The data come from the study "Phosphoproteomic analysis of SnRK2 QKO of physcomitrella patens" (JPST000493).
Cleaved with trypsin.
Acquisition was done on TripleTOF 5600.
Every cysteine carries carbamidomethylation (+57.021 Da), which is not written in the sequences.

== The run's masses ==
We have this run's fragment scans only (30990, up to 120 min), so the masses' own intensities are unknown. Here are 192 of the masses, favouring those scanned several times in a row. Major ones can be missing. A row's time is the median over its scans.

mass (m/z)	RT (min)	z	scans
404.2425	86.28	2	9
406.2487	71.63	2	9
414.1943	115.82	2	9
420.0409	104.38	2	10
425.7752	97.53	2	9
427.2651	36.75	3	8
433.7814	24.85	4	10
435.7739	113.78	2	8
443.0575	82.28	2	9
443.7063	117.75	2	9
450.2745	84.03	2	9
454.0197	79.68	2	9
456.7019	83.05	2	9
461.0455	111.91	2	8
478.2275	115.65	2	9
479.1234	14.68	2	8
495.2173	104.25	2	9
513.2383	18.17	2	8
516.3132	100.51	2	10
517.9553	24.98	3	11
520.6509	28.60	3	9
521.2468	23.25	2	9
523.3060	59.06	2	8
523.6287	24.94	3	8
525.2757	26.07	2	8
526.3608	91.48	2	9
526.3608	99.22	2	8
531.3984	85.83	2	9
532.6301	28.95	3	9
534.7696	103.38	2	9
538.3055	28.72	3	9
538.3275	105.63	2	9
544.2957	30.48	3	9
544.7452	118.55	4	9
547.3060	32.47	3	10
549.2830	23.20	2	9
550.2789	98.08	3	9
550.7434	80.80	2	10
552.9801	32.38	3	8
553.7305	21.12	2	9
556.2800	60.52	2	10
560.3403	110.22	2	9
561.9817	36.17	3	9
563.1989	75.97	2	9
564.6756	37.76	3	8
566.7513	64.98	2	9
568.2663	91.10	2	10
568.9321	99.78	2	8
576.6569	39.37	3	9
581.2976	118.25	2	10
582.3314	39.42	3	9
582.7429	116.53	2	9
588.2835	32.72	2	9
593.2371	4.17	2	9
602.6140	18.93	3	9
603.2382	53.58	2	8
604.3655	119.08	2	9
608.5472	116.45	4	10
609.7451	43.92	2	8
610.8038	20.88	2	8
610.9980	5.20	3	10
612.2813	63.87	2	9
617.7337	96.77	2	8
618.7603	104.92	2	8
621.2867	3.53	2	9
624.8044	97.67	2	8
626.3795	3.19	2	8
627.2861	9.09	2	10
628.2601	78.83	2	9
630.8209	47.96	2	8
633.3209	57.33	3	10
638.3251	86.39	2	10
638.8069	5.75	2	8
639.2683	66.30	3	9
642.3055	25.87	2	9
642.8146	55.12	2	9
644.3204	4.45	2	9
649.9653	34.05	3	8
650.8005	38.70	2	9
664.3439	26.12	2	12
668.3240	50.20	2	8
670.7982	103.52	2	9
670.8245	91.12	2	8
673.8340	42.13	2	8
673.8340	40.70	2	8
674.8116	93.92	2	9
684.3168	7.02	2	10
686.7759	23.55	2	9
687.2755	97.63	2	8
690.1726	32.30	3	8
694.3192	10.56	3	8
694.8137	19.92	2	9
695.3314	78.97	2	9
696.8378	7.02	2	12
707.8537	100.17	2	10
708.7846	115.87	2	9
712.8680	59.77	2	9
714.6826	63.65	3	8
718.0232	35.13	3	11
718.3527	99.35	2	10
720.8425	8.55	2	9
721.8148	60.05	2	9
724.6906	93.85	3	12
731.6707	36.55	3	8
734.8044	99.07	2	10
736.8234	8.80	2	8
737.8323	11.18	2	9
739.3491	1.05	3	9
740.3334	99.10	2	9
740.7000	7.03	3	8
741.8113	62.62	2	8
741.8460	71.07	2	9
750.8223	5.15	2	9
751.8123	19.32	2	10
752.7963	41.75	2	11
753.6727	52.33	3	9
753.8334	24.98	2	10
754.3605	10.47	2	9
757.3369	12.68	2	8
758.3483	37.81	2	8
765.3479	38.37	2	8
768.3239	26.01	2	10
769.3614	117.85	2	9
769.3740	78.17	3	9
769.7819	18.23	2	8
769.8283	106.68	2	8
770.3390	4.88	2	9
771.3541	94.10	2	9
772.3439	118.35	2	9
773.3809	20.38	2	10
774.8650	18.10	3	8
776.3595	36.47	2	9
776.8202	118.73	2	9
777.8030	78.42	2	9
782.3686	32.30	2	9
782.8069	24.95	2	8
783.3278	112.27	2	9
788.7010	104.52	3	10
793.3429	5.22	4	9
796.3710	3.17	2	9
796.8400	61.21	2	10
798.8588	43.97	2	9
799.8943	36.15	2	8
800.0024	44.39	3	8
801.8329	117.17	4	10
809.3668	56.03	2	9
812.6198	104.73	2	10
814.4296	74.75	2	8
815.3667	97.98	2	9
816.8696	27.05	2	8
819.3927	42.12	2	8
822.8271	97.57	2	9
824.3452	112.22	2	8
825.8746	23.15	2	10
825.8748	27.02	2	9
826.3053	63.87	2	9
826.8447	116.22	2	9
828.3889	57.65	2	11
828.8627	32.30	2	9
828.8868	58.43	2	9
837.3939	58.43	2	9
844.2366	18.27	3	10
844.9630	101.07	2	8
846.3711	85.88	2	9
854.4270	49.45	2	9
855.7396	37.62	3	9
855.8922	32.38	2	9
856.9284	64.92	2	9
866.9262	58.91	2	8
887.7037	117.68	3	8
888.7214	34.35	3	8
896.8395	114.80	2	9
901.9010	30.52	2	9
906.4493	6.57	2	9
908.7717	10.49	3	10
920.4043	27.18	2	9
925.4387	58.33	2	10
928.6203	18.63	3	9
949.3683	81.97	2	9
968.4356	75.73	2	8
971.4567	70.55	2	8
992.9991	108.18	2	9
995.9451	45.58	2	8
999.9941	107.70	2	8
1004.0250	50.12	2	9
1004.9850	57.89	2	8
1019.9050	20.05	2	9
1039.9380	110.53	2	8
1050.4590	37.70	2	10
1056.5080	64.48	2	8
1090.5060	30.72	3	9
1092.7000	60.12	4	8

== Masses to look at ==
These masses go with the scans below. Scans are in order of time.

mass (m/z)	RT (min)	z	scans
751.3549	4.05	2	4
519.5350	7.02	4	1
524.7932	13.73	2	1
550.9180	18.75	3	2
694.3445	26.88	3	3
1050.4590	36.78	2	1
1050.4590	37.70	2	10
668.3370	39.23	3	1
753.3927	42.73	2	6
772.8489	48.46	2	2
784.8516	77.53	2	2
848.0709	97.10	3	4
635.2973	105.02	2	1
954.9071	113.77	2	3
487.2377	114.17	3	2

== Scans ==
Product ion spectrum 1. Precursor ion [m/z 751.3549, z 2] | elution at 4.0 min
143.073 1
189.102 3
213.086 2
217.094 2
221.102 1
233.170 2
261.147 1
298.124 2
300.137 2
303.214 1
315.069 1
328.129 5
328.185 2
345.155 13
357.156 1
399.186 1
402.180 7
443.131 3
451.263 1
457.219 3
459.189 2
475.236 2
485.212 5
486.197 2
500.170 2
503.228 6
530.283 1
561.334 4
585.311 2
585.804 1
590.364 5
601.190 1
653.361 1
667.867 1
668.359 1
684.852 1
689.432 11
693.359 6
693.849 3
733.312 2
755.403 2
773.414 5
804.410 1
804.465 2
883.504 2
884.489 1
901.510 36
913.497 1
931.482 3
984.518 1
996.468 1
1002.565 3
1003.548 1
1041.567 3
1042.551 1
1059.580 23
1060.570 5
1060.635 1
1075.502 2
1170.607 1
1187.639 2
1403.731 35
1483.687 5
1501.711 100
First choice: S[Phospho]FQGTPDVSSLRK [99%]
Ions assigned:
m/z 303.214: y2
m/z 590.364: y5
m/z 689.432: y6
m/z 804.465: y7
m/z 901.510: y8
m/z 451.263: y8 2+
m/z 1002.565: y9
m/z 1059.580: y10
m/z 530.283: y10 2+
m/z 1187.639: y11
m/z 667.867: y12 2+
m/z 315.069: b2
m/z 443.131: b3
m/z 601.190: b5
m/z 883.504: y8-H2O
m/z 884.489: y8-NH3
m/z 1041.567: y10-H2O
m/z 1042.551: y10-NH3
m/z 1170.607: y11-NH3
m/z 585.311: y11-H2O 2+
m/z 585.804: y11-NH3 2+
m/z 217.094: b2-H3PO4
m/z 345.155: b3-H3PO4
m/z 402.180: b4-H3PO4
m/z 503.228: b5-H3PO4
m/z 1501.711: prec
m/z 399.186: PDVS internal

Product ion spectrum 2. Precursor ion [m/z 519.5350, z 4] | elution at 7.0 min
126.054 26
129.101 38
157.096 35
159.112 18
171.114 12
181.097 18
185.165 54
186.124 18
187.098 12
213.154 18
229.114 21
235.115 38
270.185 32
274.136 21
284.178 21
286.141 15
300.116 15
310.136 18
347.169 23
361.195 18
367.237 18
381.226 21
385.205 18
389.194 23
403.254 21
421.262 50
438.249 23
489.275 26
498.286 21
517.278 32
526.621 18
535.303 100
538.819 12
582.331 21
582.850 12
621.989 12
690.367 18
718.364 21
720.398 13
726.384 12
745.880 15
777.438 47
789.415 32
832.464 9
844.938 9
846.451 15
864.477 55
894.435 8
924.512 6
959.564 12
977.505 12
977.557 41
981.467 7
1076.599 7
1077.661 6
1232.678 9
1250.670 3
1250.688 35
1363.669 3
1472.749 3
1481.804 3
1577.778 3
First choice: VIGVEPTESSVLSGGKPGPHK [95%]
Ions assigned:
m/z 381.226: y3
m/z 438.249: y4
m/z 535.303: y5
m/z 777.438: y8
m/z 864.477: y9
m/z 977.557: y10
m/z 489.275: y10 2+
m/z 538.819: y11 2+
m/z 582.331: y12 2+
m/z 1250.688: y13
m/z 690.367: y14 2+
m/z 789.415: y16 2+
m/z 526.621: y16 3+
m/z 270.185: b3
m/z 498.286: b5
m/z 129.101: y1-H2O
m/z 846.451: y9-H2O
m/z 1232.678: y13-H2O
m/z 844.938: y17-H2O 2+
m/z 185.165: a2
m/z 157.096: GV internal
m/z 171.114: IG internal
m/z 186.124: GK internal
m/z 286.141: GVE internal
m/z 389.194: PGPH internal

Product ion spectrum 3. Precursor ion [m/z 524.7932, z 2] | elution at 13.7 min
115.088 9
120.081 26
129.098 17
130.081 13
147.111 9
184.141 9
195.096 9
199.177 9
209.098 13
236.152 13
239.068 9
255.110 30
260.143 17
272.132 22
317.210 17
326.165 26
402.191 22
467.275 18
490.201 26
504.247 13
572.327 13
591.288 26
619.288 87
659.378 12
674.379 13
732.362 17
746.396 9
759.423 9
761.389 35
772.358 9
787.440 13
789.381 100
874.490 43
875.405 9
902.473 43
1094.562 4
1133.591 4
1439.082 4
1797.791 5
First choice: DRFAELGIK [99%]
Ions assigned:
m/z 147.111: y1
m/z 317.210: y3
m/z 467.275: y8 2+
m/z 272.132: b2
m/z 619.288: b5
m/z 732.362: b6
m/z 789.381: b7
m/z 902.473: b8
m/z 759.423: y7-H2O
m/z 255.110: b2-NH3
m/z 772.358: b7-NH3
m/z 761.389: a7
m/z 120.081: immonium F

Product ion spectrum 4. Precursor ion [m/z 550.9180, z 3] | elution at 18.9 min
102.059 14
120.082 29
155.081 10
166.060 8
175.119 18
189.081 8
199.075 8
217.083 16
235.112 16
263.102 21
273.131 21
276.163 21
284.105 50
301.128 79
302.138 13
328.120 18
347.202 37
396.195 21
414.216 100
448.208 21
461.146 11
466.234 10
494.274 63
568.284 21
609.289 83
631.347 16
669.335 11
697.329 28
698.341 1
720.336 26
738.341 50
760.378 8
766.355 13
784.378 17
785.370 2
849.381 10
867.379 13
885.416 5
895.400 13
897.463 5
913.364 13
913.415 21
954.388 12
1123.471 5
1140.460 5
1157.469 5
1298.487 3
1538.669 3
First choice: YHLPGESEEDFATR [99%]
Ions assigned:
m/z 175.119: y1
m/z 276.163: y2
m/z 347.202: y3
m/z 494.274: y4
m/z 609.289: y5
m/z 738.341: y6
m/z 867.379: y7
m/z 1140.460: y10
m/z 301.128: b2
m/z 414.216: b3
m/z 568.284: b5
m/z 697.329: b6
m/z 784.378: b7
m/z 913.415: b8
m/z 1157.469: b10
m/z 720.336: y6-H2O
m/z 849.381: y7-H2O
m/z 1123.471: y10-NH3
m/z 766.355: b7-H2O
m/z 895.400: b8-H2O
m/z 448.208: b8-H2O 2+
m/z 273.131: a2
m/z 669.335: a6
m/z 155.081: PG internal
m/z 217.083: ES internal
m/z 263.102: DF internal
m/z 461.146: SEED internal
m/z 120.082: immonium F

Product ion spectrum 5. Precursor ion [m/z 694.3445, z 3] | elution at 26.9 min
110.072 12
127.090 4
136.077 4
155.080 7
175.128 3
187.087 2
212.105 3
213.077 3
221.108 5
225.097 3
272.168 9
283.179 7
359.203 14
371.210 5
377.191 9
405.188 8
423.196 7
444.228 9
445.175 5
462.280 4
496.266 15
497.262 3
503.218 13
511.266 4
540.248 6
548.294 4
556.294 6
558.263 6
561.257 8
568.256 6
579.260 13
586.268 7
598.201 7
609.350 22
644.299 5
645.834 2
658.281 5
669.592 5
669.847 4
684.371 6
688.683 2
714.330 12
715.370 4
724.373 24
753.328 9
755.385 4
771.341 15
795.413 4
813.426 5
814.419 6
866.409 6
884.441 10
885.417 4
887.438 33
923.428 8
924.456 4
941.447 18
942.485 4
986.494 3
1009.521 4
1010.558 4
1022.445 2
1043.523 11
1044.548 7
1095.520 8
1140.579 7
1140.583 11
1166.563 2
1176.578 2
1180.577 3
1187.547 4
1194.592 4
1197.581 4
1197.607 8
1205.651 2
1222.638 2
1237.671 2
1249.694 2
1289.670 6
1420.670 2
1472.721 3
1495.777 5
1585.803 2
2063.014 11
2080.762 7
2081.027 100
First choice: EGVHYGAGIGPGVYDIHSPR [99%]
Ions assigned:
m/z 272.168: y2
m/z 359.203: y3
m/z 496.266: y4
m/z 609.350: y5
m/z 724.373: y6
m/z 887.438: y7
m/z 444.228: y7 2+
m/z 986.494: y8
m/z 1043.523: y9
m/z 1140.579: y10
m/z 1197.607: y11
m/z 1495.777: y15
m/z 423.196: b4
m/z 212.105: b4 2+
m/z 586.268: b5
m/z 714.330: b7
m/z 771.341: b8
m/z 884.441: b9
m/z 941.447: b10
m/z 1095.520: b12
m/z 1194.592: b13
m/z 1180.577: y11-NH3
m/z 405.188: b4-H2O
m/z 568.256: b5-H2O
m/z 753.328: b8-H2O
m/z 866.409: b9-H2O
m/z 923.428: b10-H2O
m/z 1176.578: b13-H2O
m/z 558.263: a5
m/z 688.683: prec-NH3 3+
m/z 2081.027: prec
m/z 155.080: GP internal
m/z 225.097: HS internal
m/z 110.072: immonium H
m/z 136.077: immonium Y

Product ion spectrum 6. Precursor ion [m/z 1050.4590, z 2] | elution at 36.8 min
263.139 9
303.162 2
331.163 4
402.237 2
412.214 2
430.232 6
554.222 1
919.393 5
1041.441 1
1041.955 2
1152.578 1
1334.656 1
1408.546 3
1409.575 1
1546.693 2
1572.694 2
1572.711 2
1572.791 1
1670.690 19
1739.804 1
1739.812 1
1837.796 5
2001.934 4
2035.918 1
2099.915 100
First choice: SSGVVPPERENS[Phospho]LNSGM[Oxidation]PF [90%]
Ions assigned:
m/z 263.139: y2
m/z 554.222: y5
m/z 1670.690: y14
m/z 331.163: b4
m/z 430.232: b5
m/z 1152.578: b11
m/z 1546.693: b14
m/z 1837.796: b17
m/z 919.393: b17 2+
m/z 1572.711: y14-H3PO4
m/z 412.214: b5-H2O
m/z 1334.656: b13-H3PO4
m/z 1739.804: b17-H3PO4
m/z 402.237: a5
m/z 1041.441: prec-H2O 2+
m/z 1041.955: prec-NH3 2+
m/z 2099.915: prec

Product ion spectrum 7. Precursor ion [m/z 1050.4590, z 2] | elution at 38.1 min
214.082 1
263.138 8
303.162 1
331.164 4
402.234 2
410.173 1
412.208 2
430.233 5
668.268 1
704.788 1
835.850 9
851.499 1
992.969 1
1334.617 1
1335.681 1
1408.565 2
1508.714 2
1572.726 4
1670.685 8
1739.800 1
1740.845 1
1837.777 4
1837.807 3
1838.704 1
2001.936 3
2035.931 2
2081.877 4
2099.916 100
The same precursor as scan 6. Recurring here: that scan's b4, b5, b17, y2 and y14.
First choice: SSGVVPPERENS[Phospho]LNSGM[Oxidation]PF [85%]; SSGVVPPERENSLNS[Phospho]GM[Oxidation]PF [5%]
Ions assigned for the first candidate:
m/z 263.138: y2
m/z 410.173: y3
m/z 668.268: y6
m/z 1670.685: y14
m/z 835.850: y14 2+
m/z 331.164: b4
m/z 430.233: b5
m/z 1837.777: b17
m/z 1572.726: y14-H3PO4
m/z 214.082: b3-H2O
m/z 1739.800: b17-H3PO4
m/z 402.234: a5
m/z 2099.916: prec

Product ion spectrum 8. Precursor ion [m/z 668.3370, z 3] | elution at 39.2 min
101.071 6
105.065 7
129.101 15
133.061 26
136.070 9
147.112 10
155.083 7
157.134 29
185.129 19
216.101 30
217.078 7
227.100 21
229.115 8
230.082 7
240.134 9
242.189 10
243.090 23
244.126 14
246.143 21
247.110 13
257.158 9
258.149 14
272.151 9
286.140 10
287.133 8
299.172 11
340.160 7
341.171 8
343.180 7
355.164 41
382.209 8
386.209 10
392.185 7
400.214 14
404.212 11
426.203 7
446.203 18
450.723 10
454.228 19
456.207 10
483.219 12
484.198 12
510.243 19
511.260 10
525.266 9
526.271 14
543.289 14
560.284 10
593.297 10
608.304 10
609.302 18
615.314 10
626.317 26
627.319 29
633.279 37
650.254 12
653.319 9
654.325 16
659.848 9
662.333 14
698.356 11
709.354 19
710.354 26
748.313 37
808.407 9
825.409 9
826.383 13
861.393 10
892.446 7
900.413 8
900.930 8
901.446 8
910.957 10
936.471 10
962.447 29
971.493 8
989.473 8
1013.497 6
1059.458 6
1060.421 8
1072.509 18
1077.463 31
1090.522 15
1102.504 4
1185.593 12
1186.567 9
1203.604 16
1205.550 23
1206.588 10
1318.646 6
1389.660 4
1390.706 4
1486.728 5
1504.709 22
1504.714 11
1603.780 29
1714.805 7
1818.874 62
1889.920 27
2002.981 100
First choice: LASQVDAIKDTLDNDEQK [99%]
Ions assigned:
m/z 147.112: y1
m/z 404.212: y3
m/z 633.279: y5
m/z 748.313: y6
m/z 861.393: y7
m/z 962.447: y8
m/z 1077.463: y9
m/z 1205.550: y10
m/z 1318.646: y11
m/z 1389.660: y12
m/z 1504.714: y13
m/z 1603.780: y14
m/z 1818.874: y16
m/z 1889.920: y17
m/z 185.129: b2
m/z 400.214: b4
m/z 129.101: y1-H2O
m/z 257.158: y2-H2O
m/z 258.149: y2-NH3
m/z 386.209: y3-H2O
m/z 1059.458: y9-H2O
m/z 1486.728: y13-H2O
m/z 1714.805: y15-NH3
m/z 900.930: y16-H2O 2+
m/z 936.471: y17-H2O 2+
m/z 382.209: b4-H2O
m/z 157.134: a2
m/z 662.333: prec-H2O 3+
m/z 2002.981: prec
m/z 286.140: VDA internal
m/z 287.133: ASQ internal
m/z 101.071: immonium Q

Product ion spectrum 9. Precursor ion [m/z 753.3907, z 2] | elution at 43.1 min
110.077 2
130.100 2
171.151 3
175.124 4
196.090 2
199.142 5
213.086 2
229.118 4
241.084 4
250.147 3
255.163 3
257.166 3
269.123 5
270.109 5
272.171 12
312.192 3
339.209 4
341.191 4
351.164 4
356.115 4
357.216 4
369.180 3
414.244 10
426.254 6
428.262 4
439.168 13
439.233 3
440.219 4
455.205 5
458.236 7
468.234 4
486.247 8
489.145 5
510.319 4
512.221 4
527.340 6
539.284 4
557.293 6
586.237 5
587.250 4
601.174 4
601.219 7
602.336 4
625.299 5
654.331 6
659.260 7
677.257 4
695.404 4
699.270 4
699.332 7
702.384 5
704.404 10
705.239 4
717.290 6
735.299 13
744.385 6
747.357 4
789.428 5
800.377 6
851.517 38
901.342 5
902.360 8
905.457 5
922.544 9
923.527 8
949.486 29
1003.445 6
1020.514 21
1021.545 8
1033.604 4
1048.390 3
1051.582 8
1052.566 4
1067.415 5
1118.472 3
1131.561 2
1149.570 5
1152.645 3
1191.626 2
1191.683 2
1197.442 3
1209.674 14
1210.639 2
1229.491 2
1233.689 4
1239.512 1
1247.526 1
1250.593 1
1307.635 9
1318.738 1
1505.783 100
First choice: VVGTQAPVELGS[Phospho]LR [99%]
Ions assigned:
m/z 455.205: y3
m/z 512.221: y4
m/z 625.299: y5
m/z 1149.570: y10
m/z 1250.593: y11
m/z 1307.635: y12
m/z 654.331: y12 2+
m/z 199.142: b2
m/z 357.216: b4
m/z 1051.582: b11
m/z 414.244: y4-H3PO4
m/z 527.340: y5-H3PO4
m/z 923.527: y9-H3PO4
m/z 1131.561: y10-H2O
m/z 1152.645: y11-H3PO4
m/z 1209.674: y12-H3PO4
m/z 339.209: b4-H2O
m/z 539.284: b6-NH3
m/z 1233.689: b13-H3PO4
m/z 171.151: a2
m/z 704.404: prec-H3PO4 2+
m/z 744.385: prec-H2O 2+
m/z 1505.783: prec

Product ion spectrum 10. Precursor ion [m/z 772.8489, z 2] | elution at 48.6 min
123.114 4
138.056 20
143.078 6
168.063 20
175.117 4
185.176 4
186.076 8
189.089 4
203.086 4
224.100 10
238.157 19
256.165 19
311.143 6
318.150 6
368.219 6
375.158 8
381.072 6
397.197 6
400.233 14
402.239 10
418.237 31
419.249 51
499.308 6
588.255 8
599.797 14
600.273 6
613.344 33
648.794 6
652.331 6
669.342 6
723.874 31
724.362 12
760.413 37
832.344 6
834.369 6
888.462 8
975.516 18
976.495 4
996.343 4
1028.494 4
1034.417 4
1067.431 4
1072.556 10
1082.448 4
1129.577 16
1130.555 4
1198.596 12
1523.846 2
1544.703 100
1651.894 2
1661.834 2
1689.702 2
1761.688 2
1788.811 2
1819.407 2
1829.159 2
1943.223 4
First choice: TFS[Phospho]GPSQFGGGGPLR [98%]
Ions assigned:
m/z 175.117: y1
m/z 499.308: y5
m/z 613.344: y7
m/z 760.413: y8
m/z 888.462: y9
m/z 975.516: y10
m/z 1072.556: y11
m/z 1129.577: y12
m/z 648.794: y13 2+
m/z 1198.596: y13-H3PO4
m/z 599.797: y13-H3PO4 2+
m/z 318.150: b3-H3PO4
m/z 834.369: b8-H3PO4
m/z 723.874: prec-H3PO4 2+
m/z 1544.703: prec

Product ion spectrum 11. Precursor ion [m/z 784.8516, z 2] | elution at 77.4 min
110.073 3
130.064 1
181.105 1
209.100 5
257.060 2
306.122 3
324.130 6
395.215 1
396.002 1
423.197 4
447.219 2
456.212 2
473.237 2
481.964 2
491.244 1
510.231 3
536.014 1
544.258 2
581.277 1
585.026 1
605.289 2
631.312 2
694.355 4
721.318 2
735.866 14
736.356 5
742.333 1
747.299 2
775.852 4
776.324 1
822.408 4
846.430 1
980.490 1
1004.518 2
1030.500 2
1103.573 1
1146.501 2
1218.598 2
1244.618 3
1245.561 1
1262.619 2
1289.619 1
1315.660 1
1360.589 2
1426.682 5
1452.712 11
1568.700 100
First choice: HADVSALQSATSSS[Phospho]K [40%]; HADVSALQSATS[Phospho]SSK [25%]; HADVSALQSATSS[Phospho]SK [20%]; HADVSALQSAT[Phospho]SSSK [10%]
Ions assigned for the first candidate:
m/z 747.299: y7
m/z 1146.501: y11
m/z 1245.561: y12
m/z 1360.589: y13
m/z 209.100: b2
m/z 324.130: b3
m/z 423.197: b4
m/z 510.231: b5
m/z 581.277: b6
m/z 694.355: b7
m/z 822.408: b8
m/z 980.490: b10
m/z 491.244: y5-H3PO4
m/z 1262.619: y13-H3PO4
m/z 306.122: b3-H2O
m/z 181.105: a2
m/z 735.866: prec-H3PO4 2+
m/z 775.852: prec-H2O 2+
m/z 776.324: prec-NH3 2+
m/z 1568.700: prec
m/z 110.073: immonium H

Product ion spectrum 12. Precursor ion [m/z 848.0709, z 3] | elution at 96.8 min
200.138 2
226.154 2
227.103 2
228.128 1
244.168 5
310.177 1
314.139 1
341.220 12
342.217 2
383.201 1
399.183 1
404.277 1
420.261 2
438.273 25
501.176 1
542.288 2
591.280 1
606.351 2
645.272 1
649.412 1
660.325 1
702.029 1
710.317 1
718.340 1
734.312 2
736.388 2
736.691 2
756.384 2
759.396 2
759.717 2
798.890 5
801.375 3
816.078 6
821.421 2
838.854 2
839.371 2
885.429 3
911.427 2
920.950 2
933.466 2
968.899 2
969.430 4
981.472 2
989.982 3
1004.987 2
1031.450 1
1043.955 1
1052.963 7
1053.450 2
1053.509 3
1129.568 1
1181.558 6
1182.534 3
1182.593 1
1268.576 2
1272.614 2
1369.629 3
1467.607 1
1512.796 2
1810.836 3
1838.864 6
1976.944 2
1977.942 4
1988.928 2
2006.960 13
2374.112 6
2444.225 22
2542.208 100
First choice: APSPERS[Phospho]PEPERAPEPEPAPPPK [50%]; APS[Phospho]PERSPEPERAPEPEPAPPPK [35%]
Ions assigned for the first candidate:
m/z 244.168: y2
m/z 341.220: y3
m/z 438.273: y4
m/z 606.351: y6
m/z 1129.568: y11
m/z 756.384: y14 2+
m/z 2374.112: y21
m/z 1052.963: b19 2+
m/z 226.154: y2-H2O
m/z 420.261: y4-H2O
m/z 1467.607: b13-NH3
m/z 734.312: b13-NH3 2+
m/z 1838.864: b17-H3PO4
m/z 2006.960: b19-H3PO4
m/z 1043.955: b19-H2O 2+
m/z 383.201: PER internal

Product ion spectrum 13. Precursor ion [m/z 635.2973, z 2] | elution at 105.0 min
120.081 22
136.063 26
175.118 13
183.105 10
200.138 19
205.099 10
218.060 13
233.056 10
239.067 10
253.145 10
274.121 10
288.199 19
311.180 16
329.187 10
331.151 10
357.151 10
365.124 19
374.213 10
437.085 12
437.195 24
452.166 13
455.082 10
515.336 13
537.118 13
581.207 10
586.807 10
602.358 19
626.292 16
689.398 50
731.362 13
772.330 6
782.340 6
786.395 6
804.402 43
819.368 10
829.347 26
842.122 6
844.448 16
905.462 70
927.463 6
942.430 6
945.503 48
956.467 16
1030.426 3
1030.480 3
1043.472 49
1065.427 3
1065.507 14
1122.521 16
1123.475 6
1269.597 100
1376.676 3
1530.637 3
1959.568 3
First choice: FGCTDSSQVLR [99%]
Ions assigned:
m/z 175.118: y1
m/z 288.199: y2
m/z 515.336: y4
m/z 602.358: y5
m/z 689.398: y6
m/z 905.462: y8
m/z 1065.507: y9
m/z 1122.521: y10
m/z 205.099: b2
m/z 365.124: b3
m/z 581.207: b5
m/z 786.395: y7-H2O
m/z 626.292: prec-H2O 2+
m/z 1269.597: prec
m/z 120.081: immonium F

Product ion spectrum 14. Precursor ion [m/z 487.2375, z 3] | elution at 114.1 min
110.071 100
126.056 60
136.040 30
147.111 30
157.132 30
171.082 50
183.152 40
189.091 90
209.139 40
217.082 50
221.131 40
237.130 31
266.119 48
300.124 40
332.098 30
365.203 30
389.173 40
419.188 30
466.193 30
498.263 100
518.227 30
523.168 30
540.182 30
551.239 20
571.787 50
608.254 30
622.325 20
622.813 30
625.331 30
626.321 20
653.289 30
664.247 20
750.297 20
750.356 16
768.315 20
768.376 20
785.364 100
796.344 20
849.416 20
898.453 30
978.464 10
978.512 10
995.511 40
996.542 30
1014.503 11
First choice: SETFPLCNGAHVK [99%]
Ions assigned:
m/z 147.111: y1
m/z 625.331: y6
m/z 785.364: y7
m/z 898.453: y8
m/z 995.511: y9
m/z 498.263: y9 2+
m/z 571.787: y10 2+
m/z 622.325: y11 2+
m/z 217.082: b2
m/z 978.464: y9-NH3
m/z 300.124: b3-H2O
m/z 110.071: immonium H

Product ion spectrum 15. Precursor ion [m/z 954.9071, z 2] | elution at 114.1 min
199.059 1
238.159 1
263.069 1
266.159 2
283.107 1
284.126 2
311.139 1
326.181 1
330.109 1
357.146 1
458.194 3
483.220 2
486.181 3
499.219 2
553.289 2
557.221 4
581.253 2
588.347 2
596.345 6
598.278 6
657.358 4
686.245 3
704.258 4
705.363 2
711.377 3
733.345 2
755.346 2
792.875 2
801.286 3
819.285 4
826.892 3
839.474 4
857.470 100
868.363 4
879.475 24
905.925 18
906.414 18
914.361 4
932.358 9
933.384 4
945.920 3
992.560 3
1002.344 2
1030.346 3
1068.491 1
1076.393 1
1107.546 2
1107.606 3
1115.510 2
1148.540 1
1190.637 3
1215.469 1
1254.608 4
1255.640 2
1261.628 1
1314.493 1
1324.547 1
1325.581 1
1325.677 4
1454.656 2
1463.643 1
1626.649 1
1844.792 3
First choice: TGS[Phospho]EEAM[Oxidation]DIPADQALHK [65%]; T[Phospho]GSEEAM[Oxidation]DIPADQALHK [35%]
Ions assigned for the first candidate:
m/z 596.345: y5
m/z 711.377: y6
m/z 879.475: y8
m/z 992.560: y9
m/z 1254.608: y11
m/z 1325.677: y12
m/z 1030.346: b9
m/z 826.892: y15-H3PO4 2+
m/z 357.146: b4-H3PO4
m/z 486.181: b5-H3PO4
m/z 557.221: b6-H3PO4
m/z 704.258: b7-H3PO4
m/z 819.285: b8-H3PO4
m/z 932.358: b9-H3PO4
m/z 1215.469: b12-H3PO4
m/z 905.925: prec-H3PO4 2+
m/z 284.126: PAD internal
m/z 483.220: PADQA internal

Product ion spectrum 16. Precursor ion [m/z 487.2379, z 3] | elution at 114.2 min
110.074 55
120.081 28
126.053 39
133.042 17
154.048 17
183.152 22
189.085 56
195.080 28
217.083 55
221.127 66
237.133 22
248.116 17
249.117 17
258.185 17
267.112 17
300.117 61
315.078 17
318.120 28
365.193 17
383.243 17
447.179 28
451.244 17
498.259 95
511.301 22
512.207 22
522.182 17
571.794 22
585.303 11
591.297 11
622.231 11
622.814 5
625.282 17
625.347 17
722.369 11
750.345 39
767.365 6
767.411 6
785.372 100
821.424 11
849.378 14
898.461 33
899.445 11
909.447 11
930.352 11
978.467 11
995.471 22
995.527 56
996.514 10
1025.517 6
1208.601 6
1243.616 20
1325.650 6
The same precursor as scan 14 and at about the same time. Shared peaks include that scan's b2, y7, y8, y9, y9 2+ and y10 2+.
First choice: SETFPLCNGAHVK [99%]
Ions assigned:
m/z 383.243: y3
m/z 511.301: y5
m/z 625.347: y6
m/z 785.372: y7
m/z 898.461: y8
m/z 995.527: y9
m/z 498.259: y9 2+
m/z 571.794: y10 2+
m/z 1243.616: y11
m/z 217.083: b2
m/z 978.467: y9-NH3
m/z 300.117: b3-H2O
m/z 447.179: b4-H2O
m/z 189.085: a2
m/z 237.133: HV internal
m/z 365.193: GAHV internal
m/z 110.074: immonium H
m/z 120.081: immonium F
m/z 133.042: immonium C(cam)

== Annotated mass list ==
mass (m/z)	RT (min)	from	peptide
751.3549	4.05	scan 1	S[Phospho]FQGTPDVSSLRK
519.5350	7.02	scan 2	VIGVEPTESSVLSGGKPGPHK
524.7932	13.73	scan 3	DRFAELGIK
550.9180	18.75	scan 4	YHLPGESEEDFATR
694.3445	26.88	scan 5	EGVHYGAGIGPGVYDIHSPR
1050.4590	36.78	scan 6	SSGVVPPERENS[Phospho]LNSGM[Oxidation]PF
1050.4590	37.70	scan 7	SSGVVPPERENS[Phospho]LNSGM[Oxidation]PF (site uncertain)
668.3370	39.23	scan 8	LASQVDAIKDTLDNDEQK
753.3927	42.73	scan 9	VVGTQAPVELGS[Phospho]LR
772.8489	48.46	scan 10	TFS[Phospho]GPSQFGGGGPLR
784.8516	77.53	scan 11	HADVSALQSATSSS[Phospho]K (site uncertain)
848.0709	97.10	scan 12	APSPERS[Phospho]PEPERAPEPEPAPPPK (site uncertain)
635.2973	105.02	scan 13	FGCTDSSQVLR
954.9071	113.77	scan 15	TGS[Phospho]EEAM[Oxidation]DIPADQALHK (site uncertain)
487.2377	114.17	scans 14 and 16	SETFPLCNGAHVK